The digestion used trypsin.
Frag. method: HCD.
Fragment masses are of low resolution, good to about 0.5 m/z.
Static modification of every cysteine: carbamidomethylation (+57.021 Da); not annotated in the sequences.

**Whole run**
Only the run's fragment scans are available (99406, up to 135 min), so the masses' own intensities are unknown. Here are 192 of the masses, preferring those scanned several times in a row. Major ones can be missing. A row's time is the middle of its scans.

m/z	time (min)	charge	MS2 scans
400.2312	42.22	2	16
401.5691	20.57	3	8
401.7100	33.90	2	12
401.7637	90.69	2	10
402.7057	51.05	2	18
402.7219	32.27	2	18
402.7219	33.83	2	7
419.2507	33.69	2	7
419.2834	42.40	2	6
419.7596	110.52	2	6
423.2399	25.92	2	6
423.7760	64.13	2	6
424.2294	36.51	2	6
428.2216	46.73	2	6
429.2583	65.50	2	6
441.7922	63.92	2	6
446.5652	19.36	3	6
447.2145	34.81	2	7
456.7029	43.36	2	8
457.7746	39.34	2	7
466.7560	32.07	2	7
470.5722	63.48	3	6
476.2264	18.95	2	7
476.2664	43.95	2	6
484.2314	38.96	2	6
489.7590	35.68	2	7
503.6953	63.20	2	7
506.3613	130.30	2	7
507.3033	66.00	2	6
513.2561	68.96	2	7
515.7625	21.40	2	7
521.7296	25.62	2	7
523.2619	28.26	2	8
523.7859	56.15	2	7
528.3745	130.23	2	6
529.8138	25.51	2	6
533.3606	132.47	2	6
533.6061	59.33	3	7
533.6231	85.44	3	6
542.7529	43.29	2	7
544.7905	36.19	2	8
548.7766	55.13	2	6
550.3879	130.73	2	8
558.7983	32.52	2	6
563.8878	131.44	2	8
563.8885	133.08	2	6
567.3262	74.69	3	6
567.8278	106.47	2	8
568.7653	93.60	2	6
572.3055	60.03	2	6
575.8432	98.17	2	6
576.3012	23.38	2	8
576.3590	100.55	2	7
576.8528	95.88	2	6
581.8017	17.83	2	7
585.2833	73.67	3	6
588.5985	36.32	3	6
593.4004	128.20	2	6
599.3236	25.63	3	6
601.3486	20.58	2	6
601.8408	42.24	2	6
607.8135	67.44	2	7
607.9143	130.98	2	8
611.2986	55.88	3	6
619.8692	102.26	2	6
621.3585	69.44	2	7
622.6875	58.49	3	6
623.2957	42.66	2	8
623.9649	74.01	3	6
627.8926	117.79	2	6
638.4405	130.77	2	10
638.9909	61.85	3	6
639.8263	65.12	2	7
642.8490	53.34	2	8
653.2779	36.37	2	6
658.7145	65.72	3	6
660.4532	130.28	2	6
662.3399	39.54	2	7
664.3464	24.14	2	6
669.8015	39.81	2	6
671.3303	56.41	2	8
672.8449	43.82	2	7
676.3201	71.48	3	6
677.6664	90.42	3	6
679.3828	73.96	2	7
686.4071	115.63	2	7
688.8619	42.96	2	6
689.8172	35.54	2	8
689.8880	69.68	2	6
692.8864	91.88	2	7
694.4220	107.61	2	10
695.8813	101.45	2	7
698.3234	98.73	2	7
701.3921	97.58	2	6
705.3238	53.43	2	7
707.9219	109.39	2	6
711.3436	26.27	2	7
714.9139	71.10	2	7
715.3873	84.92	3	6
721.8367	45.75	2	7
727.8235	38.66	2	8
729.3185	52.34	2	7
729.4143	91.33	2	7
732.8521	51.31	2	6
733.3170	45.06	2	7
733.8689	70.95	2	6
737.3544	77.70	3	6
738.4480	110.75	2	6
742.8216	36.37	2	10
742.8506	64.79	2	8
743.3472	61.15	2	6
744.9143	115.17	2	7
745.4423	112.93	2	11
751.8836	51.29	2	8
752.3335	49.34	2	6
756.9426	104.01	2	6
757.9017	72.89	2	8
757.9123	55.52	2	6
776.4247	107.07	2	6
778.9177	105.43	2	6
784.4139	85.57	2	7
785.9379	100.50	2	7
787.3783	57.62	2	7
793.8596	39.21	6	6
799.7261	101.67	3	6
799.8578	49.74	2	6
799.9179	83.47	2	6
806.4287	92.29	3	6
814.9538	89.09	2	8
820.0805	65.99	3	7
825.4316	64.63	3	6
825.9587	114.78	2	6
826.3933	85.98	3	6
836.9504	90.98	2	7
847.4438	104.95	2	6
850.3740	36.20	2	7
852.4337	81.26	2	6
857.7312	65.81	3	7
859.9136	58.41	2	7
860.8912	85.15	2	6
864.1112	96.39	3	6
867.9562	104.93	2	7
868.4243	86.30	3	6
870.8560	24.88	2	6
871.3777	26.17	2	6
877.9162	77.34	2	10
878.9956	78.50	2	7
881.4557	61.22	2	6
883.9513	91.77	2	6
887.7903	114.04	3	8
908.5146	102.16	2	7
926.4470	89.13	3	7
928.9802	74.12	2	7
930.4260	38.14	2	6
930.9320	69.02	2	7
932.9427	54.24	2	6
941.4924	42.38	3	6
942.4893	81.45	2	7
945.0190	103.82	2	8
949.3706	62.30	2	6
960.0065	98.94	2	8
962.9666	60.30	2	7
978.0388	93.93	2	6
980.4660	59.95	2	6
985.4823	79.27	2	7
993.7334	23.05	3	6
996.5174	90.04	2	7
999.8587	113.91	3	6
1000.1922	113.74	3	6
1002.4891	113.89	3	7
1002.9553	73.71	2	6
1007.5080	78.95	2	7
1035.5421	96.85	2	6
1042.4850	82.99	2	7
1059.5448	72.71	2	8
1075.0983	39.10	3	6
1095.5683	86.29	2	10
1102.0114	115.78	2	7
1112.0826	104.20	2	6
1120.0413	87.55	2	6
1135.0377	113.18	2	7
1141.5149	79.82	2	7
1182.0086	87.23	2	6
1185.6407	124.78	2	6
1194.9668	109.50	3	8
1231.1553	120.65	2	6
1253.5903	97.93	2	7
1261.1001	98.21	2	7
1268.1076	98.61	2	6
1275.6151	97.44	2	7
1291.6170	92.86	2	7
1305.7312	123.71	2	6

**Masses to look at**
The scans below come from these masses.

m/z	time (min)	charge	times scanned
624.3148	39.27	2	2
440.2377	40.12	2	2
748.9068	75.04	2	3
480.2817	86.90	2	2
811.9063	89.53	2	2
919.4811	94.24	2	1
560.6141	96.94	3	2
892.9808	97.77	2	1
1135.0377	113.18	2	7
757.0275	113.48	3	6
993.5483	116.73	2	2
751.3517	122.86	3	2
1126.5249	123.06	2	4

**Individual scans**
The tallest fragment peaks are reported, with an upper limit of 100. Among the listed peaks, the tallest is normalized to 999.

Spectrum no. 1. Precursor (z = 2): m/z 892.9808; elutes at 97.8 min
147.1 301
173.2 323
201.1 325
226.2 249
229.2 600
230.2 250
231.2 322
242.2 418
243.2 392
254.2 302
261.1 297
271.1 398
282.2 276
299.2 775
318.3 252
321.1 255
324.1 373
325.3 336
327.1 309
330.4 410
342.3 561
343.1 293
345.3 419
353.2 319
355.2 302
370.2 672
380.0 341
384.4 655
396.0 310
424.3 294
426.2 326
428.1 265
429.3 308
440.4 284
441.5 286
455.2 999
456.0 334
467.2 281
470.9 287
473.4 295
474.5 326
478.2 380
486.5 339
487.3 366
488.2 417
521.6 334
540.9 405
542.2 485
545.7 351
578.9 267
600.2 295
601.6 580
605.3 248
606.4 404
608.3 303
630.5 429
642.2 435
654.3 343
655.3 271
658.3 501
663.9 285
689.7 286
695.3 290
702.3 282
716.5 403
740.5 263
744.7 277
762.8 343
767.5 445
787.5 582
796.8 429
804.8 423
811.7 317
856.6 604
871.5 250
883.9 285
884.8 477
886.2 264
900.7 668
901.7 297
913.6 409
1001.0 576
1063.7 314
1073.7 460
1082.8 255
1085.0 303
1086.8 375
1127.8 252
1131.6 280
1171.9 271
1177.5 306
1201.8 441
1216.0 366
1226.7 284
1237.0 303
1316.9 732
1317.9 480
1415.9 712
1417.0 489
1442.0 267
Possible identities:
- AAVGAVTEWLEGQGAVVK: almost certain
Fragment assignments:
147.1	y1
242.2	b3
299.2	b4
345.3	y3
370.2	b5
441.5	a6
473.4	y5
601.6	y6
658.3	y7
787.5	y8
883.9	precursor-H2O++
900.7	y9
901.7	y9 iso1
1086.8	y10
1127.8	b11
1216.0	y11
1316.9	y12
1317.9	y12 iso1
1415.9	y13
1417.0	y13 iso1

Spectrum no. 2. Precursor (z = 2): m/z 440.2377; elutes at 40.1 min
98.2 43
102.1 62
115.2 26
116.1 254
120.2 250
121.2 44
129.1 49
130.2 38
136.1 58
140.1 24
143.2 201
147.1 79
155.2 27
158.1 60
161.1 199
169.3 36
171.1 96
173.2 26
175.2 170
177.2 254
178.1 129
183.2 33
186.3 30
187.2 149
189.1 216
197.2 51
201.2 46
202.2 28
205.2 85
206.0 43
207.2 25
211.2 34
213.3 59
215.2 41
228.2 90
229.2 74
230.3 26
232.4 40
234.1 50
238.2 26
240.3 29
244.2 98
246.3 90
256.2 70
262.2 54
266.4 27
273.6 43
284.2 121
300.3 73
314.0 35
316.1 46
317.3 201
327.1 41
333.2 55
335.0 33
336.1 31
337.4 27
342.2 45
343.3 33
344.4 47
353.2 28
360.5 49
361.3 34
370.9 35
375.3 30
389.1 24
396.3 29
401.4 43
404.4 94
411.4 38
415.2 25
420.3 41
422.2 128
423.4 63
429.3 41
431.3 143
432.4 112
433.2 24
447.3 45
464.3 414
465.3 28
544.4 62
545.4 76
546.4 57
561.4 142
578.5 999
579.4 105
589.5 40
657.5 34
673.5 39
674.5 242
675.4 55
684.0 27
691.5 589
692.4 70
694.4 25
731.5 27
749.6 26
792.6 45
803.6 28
Possible identities:
- STINFAAR: almost certain
Fragment assignments:
120.2	immonium F
158.1	y1-NH3
161.1	a2
171.1	b2-H2O
175.2	y1
189.1	b2
228.2	y2-H2O
246.3	y2
284.2	b3-H2O
300.3	y3-NH3
317.3	y3
431.3	precursor-H2O++
447.3	y4-NH3
464.3	y4
465.3	y4 iso1
545.4	b5-H2O
561.4	y5-NH3
578.5	y5
579.4	y5 iso1
674.5	y6-NH3
675.4	y6-NH3 iso1
691.5	y6
692.4	y6 iso1

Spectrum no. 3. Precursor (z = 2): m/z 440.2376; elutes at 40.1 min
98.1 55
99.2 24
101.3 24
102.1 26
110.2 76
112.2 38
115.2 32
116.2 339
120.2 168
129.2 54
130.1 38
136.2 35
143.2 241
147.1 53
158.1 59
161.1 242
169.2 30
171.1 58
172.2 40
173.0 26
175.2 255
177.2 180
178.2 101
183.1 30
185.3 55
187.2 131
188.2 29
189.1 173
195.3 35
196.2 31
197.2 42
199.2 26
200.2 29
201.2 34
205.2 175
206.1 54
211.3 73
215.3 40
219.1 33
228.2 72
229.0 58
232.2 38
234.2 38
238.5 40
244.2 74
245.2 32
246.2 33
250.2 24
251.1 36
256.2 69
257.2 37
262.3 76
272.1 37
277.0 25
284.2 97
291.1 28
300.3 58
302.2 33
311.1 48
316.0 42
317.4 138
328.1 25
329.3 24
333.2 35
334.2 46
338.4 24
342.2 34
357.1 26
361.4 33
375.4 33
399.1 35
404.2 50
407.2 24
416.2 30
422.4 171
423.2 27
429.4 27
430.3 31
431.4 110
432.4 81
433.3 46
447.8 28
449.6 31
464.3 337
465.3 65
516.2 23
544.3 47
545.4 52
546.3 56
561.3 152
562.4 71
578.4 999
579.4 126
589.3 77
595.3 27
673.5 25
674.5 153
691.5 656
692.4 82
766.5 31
Same precursor as scan 2 and at about the same time. Recurring here: that scan's b2, y1, y2, y3, y4, y5 and y6.
Possible identities:
- STINFAAR: almost certain
Fragment assignments:
120.2	immonium F
158.1	y1-NH3
161.1	a2
171.1	b2-H2O
175.2	y1
189.1	b2
228.2	y2-H2O
246.2	y2
284.2	b3-H2O
302.2	b3
317.4	y3
416.2	b4
431.4	precursor-H2O++
464.3	y4
465.3	y4 iso1
546.3	b5-NH3
561.3	y5-NH3
562.4	y5-NH3 iso1
578.4	y5
579.4	y5 iso1
691.5	y6
692.4	y6 iso1

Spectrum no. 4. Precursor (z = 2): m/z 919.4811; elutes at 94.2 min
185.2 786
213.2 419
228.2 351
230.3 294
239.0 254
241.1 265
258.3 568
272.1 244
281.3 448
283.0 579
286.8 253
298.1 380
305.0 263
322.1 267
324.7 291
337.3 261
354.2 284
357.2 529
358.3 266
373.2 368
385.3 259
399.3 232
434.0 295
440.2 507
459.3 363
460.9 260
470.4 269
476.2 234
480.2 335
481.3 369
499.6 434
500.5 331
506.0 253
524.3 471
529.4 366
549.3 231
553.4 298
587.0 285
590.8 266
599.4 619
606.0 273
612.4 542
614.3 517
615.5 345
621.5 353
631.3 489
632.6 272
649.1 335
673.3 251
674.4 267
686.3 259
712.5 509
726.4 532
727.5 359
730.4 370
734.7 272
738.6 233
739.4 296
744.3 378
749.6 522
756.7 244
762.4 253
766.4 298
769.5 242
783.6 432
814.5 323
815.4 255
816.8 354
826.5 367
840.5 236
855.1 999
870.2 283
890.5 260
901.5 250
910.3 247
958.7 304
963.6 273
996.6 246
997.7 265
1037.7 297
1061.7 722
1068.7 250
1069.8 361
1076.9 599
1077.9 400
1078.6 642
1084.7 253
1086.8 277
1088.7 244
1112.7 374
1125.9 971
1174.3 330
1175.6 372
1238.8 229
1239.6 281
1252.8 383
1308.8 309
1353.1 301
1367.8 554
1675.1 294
Possible identities:
- EIVQELGATLAYGM(+15.99)VAR via the M+1 peak: more likely than not
Fragment assignments:
470.4	b4
499.6	y9++
549.3	y5
599.4	b5
712.5	y6 or b6
769.5	b7
783.6	y7
840.5	b8
910.3	precursor-H2O++
997.7	y9
1037.7	b10-NH3
1068.7	y10
1125.9	y11 or b11
1238.8	y12
1367.8	y13

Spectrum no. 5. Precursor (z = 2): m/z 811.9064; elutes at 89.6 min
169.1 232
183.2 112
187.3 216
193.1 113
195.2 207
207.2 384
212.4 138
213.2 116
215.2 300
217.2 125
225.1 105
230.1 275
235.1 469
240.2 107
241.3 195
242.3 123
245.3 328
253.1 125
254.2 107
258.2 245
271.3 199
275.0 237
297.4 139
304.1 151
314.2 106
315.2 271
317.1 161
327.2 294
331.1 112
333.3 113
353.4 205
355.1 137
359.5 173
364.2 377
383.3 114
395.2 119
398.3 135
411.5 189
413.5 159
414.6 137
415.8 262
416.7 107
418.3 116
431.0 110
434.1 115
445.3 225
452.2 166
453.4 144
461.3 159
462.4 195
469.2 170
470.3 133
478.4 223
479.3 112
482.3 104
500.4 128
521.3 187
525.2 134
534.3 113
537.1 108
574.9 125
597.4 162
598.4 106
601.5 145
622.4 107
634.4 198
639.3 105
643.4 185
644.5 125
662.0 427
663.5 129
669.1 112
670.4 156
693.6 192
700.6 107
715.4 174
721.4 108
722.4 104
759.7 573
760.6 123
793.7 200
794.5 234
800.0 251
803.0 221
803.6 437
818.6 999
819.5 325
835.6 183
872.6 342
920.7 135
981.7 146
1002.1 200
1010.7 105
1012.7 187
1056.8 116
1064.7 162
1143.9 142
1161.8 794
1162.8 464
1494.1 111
Possible identities:
- QEGFPFVPSISADTK: almost certain
Fragment assignments:
240.2	b2-H2O
241.3	b2-NH3
258.2	b2
315.2	b3
445.3	b4-NH3
462.4	b4
521.3	y5
634.4	y6
721.4	y7
803.0	precursor-H2O++
818.6	y8
819.5	y8 iso1
1064.7	y10
1161.8	y11
1162.8	y11 iso1

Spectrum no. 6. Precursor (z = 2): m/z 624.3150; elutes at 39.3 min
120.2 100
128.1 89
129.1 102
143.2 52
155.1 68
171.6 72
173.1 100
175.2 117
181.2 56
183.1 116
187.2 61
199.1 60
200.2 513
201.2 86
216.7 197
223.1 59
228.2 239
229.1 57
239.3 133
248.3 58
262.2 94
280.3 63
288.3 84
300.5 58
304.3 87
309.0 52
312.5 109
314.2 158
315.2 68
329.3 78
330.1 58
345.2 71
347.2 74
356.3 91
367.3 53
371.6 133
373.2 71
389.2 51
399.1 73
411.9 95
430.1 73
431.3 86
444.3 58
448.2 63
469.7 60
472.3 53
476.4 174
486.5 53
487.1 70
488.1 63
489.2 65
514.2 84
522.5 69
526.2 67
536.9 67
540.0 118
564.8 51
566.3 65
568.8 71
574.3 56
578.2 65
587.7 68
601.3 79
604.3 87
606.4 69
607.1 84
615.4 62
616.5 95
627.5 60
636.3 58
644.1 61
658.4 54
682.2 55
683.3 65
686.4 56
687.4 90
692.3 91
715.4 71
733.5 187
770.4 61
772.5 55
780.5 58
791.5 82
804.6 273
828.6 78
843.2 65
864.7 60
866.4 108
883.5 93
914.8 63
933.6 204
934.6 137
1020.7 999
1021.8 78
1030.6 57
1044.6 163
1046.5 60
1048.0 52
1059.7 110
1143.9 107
Possible identities:
- NLSEAEQSTLR: almost certain
Fragment assignments:
175.2	y1
200.2	a2
228.2	b2
288.3	y2
444.3	b4
476.4	y4
604.3	y5
733.5	y6
772.5	b7
804.6	y7
933.6	y8
934.6	y8 iso1
1020.7	y9
1021.8	y9 iso1

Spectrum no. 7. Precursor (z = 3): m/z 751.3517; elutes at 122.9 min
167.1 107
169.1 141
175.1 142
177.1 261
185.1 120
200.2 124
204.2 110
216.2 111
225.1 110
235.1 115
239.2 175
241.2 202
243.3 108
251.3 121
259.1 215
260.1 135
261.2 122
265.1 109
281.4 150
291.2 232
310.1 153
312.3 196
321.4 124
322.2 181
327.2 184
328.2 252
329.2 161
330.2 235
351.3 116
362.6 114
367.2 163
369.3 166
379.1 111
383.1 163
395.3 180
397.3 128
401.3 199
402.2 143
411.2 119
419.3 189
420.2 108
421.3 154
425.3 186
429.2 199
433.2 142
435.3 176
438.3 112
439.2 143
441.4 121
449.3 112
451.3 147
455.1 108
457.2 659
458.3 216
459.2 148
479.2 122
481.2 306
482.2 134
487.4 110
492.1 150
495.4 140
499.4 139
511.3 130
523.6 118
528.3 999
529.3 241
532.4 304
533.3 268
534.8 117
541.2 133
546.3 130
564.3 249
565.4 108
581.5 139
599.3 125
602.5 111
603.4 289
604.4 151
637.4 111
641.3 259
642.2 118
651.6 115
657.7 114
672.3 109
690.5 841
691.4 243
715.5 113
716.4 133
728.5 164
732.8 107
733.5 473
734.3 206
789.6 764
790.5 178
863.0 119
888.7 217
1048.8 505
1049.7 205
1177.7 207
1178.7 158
Possible identities:
- (-17.03)-QSEEAISSM(+15.99)LECVVSALQSGK: almost certain
Fragment assignments:
204.2	y2
291.2	y3
310.1	b3-H2O
328.2	b3
401.3	y4-H2O
419.3	y4
439.2	b4-H2O
457.2	b4
458.3	b4 iso1
511.3	b5-NH3
528.3	b5
529.3	b5 iso1
532.4	y5
603.4	y6
604.4	y6 iso1
641.3	b6
642.2	b6 iso1
690.5	y7
691.4	y7 iso1
728.5	b7
789.6	y8
790.5	y8 iso1
863.0	y16++
888.7	y9
1048.8	y10
1049.7	y10 iso1
1177.7	y11
1178.7	y11 iso1

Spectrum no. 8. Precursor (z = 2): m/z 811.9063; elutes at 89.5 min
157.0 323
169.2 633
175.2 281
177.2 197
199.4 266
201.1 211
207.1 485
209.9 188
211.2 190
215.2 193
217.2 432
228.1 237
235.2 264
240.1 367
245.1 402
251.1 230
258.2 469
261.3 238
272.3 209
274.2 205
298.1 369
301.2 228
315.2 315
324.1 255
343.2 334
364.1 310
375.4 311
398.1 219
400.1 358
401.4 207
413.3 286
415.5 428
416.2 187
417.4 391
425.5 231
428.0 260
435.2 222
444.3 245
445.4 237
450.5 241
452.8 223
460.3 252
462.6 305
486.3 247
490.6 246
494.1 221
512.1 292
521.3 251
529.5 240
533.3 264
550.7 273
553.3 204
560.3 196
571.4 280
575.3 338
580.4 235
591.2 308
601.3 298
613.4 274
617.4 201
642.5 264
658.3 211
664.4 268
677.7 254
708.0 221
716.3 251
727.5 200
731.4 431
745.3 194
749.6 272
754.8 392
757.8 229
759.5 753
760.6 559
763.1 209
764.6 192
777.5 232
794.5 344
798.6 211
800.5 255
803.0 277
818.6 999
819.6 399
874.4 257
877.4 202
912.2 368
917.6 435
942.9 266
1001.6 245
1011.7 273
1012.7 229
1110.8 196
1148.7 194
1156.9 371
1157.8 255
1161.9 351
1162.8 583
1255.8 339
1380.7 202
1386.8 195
Same precursor as scan 5 and at about the same time. Recurring here: that scan's b2, b3, y5, y8 and y11.
Possible identities:
- QEGFPFVPSISADTK: highly likely
Fragment assignments:
240.1	b2-H2O
258.2	b2
298.1	b3-NH3
315.2	b3
444.3	b4-H2O
521.3	y5
617.4	y6-NH3
800.5	y8-H2O
803.0	precursor-H2O++
818.6	y8
819.6	y8 iso1
917.6	y9
1161.9	y11

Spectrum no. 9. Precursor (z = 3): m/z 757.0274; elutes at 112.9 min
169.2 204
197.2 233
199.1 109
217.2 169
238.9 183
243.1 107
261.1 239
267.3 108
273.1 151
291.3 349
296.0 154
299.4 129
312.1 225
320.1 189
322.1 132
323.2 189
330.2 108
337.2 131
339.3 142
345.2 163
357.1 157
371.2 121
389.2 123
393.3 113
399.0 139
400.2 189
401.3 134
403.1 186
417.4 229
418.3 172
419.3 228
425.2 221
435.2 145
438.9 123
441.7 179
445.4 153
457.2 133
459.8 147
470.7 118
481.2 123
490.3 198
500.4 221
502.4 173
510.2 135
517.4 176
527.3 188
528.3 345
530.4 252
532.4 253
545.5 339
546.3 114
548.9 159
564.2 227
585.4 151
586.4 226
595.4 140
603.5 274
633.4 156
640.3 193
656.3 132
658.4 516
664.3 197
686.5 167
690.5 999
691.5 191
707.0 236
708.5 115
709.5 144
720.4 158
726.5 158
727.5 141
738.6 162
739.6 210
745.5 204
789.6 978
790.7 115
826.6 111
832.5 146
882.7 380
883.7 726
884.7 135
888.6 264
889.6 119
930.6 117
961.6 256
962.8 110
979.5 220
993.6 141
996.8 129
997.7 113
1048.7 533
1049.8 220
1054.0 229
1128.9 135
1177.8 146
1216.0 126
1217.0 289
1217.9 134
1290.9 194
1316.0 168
Relative to scan 7, this peptide measures about 17.03 Da heavier. The peaks in common include that scan's y4, y5, y6, y7, y8, y9, y10 and y11. Shifted by that mass: that scan's b3 to 345.2, b5 to 545.5, b6 to 658.4, b7 to 745.5.
Possible identities:
- QSEEAISSM(+15.99)LECVVSALQSGK: almost certain
Fragment assignments:
291.3	y3
345.2	b3
419.3	y4
527.3	b5-H2O
528.3	b5-NH3
532.4	y5
545.5	b5
546.3	b5 iso1
585.4	y6-H2O
586.4	y6-NH3
603.5	y6
658.4	b6
690.5	y7
745.5	b7
789.6	y8
832.5	b8
888.6	y9
889.6	y9 iso1
979.5	b9
1048.7	y10
1049.8	y10 iso1
1177.8	y11

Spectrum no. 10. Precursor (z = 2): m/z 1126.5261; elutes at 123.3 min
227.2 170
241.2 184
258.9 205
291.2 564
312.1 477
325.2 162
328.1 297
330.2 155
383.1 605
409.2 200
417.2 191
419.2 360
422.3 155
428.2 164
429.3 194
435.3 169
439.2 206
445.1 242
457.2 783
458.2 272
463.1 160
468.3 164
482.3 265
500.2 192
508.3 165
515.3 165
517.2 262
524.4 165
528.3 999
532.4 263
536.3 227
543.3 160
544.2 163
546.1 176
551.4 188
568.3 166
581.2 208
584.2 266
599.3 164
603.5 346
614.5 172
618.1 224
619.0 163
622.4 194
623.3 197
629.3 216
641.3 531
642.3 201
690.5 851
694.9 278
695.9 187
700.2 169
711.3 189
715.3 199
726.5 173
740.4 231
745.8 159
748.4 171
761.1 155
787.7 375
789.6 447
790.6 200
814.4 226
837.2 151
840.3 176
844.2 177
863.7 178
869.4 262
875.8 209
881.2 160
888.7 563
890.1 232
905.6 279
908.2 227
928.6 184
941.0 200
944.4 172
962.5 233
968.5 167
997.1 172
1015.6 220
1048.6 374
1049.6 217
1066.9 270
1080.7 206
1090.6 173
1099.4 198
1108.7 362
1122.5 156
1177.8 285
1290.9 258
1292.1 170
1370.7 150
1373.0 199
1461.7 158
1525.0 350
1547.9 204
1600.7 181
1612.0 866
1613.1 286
The same neutral mass as scan 7, at another charge and at about the same time. The peaks in common include that scan's y4, y5, y6, y7, y8, y9, y10 and y11.
Possible identities:
- (-17.03)-QSEEAISSM(+15.99)LECVVSALQSGK: almost certain
Fragment assignments:
291.2	y3
328.1	b3
419.2	y4
429.3	a4
439.2	b4-H2O
457.2	b4
458.2	b4 iso1
500.2	a5
528.3	b5
532.4	y5
603.5	y6
623.3	b6-H2O
641.3	b6
642.3	b6 iso1
690.5	y7
711.3	b7-NH3
789.6	y8
790.6	y8 iso1
888.7	y9
944.4	b9-H2O
962.5	b9
1048.6	y10
1049.6	y10 iso1
1177.8	y11
1290.9	y12
1292.1	y12 iso1
1525.0	y14
1612.0	y15
1613.1	y15 iso1

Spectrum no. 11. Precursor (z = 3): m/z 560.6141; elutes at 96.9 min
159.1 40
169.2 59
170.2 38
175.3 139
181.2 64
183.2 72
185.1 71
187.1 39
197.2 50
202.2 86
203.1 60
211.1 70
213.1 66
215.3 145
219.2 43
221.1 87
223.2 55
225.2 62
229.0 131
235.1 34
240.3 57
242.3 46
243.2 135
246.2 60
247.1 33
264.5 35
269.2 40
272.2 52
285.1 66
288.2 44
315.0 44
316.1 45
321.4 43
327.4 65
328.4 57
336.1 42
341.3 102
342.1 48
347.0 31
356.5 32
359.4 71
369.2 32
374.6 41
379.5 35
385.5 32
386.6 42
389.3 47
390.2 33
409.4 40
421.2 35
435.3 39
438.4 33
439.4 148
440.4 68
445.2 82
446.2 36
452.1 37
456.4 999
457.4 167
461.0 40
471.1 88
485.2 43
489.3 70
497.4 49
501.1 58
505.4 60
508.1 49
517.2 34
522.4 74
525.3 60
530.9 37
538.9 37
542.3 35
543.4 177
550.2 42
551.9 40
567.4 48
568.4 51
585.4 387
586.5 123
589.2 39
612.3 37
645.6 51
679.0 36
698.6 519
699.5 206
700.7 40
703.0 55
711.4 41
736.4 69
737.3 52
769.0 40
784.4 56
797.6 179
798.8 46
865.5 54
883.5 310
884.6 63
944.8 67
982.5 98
Possible identities:
- VDGDYGEFVLEPLAR: almost certain
Fragment assignments:
175.3	y1
215.3	b2
229.0	y4++
246.2	y2
272.2	b3
359.4	y3
439.4	y4-NH3
456.4	y4
457.4	y4 iso1
585.4	y5
586.5	y5 iso1
698.6	y6
699.5	y6 iso1
736.4	b7
797.6	y7
798.8	y7 iso1
883.5	b8
884.6	b8 iso1
982.5	b9

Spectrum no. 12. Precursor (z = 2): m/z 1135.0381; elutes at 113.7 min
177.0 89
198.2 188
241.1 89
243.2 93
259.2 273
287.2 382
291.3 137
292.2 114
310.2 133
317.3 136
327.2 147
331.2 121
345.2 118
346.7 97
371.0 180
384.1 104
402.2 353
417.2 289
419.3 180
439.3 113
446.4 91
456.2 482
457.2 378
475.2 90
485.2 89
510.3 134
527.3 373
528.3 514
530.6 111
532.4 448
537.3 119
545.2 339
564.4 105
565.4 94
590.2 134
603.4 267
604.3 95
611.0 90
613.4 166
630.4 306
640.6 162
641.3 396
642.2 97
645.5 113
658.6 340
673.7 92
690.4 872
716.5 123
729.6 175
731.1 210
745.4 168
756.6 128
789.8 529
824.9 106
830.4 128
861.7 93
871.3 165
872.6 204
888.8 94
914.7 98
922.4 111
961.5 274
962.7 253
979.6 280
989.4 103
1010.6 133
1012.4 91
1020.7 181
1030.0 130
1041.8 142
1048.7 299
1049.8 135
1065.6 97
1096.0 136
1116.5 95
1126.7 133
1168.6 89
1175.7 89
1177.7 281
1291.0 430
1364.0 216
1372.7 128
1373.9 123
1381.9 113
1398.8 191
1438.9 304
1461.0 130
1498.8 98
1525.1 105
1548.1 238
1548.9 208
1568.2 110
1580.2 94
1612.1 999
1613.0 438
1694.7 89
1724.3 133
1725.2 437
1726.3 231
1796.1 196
The same neutral mass as scan 9, in a different charge state. Recurring here: scan 9's y4, y5, y6, y7, y8, y9, y10 and y11.
Possible identities:
- QSEEAISSM(+15.99)LECVVSALQSGK: almost certain
Fragment assignments:
198.2	b2-H2O
291.3	y3
317.3	a3
327.2	b3-H2O
345.2	b3
419.3	y4
446.4	a4
456.2	b4-H2O
527.3	b5-H2O
528.3	b5-NH3
532.4	y5
545.2	b5
603.4	y6
604.3	y6 iso1
640.6	b6-H2O
658.6	b6
690.4	y7
745.4	b7
789.8	y8
888.8	y9
961.5	b9-H2O
979.6	b9
1048.7	y10
1049.8	y10 iso1
1177.7	y11
1291.0	y12
1381.9	b12
1525.1	y14
1612.1	y15
1613.0	y15 iso1
1725.2	y16
1726.3	y16 iso1
1796.1	y17

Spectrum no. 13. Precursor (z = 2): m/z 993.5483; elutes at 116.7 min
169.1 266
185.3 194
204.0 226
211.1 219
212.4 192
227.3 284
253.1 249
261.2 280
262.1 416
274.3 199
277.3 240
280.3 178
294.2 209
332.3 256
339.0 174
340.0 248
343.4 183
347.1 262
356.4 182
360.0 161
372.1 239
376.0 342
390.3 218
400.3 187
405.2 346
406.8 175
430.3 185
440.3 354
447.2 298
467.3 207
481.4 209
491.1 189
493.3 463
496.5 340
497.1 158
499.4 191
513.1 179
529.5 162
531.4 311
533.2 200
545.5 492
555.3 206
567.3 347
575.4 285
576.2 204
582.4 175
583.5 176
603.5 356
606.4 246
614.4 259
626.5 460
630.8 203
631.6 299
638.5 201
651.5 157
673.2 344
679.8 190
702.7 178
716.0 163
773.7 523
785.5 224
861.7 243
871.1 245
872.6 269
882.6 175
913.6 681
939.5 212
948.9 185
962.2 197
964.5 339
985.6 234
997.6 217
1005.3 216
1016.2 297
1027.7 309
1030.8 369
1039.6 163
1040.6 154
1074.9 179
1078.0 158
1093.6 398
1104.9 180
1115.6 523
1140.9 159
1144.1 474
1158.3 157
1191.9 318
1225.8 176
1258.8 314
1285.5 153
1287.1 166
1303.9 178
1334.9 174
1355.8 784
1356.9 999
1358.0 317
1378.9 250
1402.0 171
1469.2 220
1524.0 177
Possible identities:
- LFEQLPDLGTVLSGAGAGLK: more likely than not
Fragment assignments:
261.2	b2
390.3	b3
499.4	y6-NH3
603.5	a5
614.4	b5-NH3
631.6	b5
773.7	y9
872.6	y10
939.5	b8-NH3
1030.8	y12
1144.1	y13
1258.8	y14
1355.8	y15
1524.0	b15-H2O

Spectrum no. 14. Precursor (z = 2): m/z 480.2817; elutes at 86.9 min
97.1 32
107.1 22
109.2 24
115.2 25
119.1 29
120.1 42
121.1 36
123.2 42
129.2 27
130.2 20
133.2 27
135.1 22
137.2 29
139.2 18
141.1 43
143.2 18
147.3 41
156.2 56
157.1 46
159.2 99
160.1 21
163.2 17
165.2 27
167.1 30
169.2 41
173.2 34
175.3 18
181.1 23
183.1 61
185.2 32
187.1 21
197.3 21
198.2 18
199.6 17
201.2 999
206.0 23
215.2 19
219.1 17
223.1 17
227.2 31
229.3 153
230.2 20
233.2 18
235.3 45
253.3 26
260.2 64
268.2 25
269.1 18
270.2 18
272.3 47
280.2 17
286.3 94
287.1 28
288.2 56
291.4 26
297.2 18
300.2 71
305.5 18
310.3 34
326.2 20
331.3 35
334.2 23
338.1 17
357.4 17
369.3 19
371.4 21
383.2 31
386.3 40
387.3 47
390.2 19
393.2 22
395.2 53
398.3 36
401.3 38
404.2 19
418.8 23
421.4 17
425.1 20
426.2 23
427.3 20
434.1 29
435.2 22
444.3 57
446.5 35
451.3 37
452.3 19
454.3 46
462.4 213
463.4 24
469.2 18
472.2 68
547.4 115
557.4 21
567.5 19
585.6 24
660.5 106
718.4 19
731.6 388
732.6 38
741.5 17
Possible identities:
- DIALTWIK: almost certain
Fragment assignments:
129.2	y1-H2O
147.3	y1
159.2	immonium W
201.2	a2
229.3	b2
260.2	y2
272.3	a3
300.2	b3
547.4	y4
660.5	y5
731.6	y6
732.6	y6 iso1

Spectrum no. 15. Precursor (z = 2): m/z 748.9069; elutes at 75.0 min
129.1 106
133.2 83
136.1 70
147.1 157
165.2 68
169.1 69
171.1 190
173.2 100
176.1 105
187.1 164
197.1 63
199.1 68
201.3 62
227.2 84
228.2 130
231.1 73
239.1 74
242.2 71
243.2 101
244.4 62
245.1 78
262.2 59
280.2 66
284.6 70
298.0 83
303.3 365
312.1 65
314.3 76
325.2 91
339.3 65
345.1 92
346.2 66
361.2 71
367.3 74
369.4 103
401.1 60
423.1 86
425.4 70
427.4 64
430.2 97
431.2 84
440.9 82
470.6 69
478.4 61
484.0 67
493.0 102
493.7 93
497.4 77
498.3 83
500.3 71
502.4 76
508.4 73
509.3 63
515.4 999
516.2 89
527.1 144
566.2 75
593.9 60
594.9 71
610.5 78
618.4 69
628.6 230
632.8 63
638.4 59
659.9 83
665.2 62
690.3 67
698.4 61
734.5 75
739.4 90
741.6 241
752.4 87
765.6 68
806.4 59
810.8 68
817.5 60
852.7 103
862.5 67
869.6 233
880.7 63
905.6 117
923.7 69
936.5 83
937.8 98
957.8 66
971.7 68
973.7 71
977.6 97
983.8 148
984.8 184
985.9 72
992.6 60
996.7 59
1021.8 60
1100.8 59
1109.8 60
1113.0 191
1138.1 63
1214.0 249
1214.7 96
Possible identities:
- GLLTENQLLPDQR: almost certain
Fragment assignments:
171.1	b2
303.3	y2
367.3	b4-H2O
515.4	y4
628.6	y5 or b6
739.4	b7-NH3
741.6	y6
852.7	b8-NH3 or y7-NH3
869.6	y7 or b8
983.8	y8
1113.0	y9
1214.0	y10

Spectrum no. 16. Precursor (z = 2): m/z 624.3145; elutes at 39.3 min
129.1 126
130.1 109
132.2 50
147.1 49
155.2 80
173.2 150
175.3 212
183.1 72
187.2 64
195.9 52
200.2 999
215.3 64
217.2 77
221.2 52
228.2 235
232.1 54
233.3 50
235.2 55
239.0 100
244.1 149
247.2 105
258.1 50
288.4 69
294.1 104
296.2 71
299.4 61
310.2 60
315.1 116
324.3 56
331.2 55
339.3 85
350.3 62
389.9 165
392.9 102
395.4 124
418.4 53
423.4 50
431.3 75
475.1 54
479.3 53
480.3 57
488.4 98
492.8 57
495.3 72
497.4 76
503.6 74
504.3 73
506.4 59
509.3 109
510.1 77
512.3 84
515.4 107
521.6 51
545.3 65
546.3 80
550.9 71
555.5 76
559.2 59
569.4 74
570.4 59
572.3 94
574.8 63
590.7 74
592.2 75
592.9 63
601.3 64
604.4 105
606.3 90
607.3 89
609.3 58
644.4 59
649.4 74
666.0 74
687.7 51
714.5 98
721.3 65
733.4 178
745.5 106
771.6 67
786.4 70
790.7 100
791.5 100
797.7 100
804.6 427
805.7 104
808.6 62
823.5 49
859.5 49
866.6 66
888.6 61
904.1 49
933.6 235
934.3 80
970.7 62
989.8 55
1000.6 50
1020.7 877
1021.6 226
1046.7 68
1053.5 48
Same precursor as scan 6 and at about the same time. Recurring here: that scan's b2, y1, y2, y5, y6, y7, y8 and y9.
Possible identities:
- NLSEAEQSTLR: almost certain
Fragment assignments:
175.3	y1
200.2	a2
228.2	b2
288.4	y2
315.1	b3
515.4	b5
604.4	y5
644.4	b6
733.4	y6
786.4	y7-H2O
804.6	y7
805.7	y7 iso1
859.5	b8
933.6	y8
1020.7	y9
1021.6	y9 iso1

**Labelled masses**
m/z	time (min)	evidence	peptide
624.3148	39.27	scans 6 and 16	NLSEAEQSTLR
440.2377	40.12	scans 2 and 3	STINFAAR
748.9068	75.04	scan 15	GLLTENQLLPDQR
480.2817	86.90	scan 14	DIALTWIK
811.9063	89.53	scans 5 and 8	QEGFPFVPSISADTK
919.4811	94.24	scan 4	EIVQELGATLAYGM(+15.99)VAR via the M+1 peak (uncertain)
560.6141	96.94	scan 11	VDGDYGEFVLEPLAR
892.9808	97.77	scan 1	AAVGAVTEWLEGQGAVVK
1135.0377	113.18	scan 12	QSEEAISSM(+15.99)LECVVSALQSGK
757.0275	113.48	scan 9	QSEEAISSM(+15.99)LECVVSALQSGK
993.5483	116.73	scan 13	LFEQLPDLGTVLSGAGAGLK (uncertain)
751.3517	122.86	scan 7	(-17.03)-QSEEAISSM(+15.99)LECVVSALQSGK
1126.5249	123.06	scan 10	(-17.03)-QSEEAISSM(+15.99)LECVVSALQSGK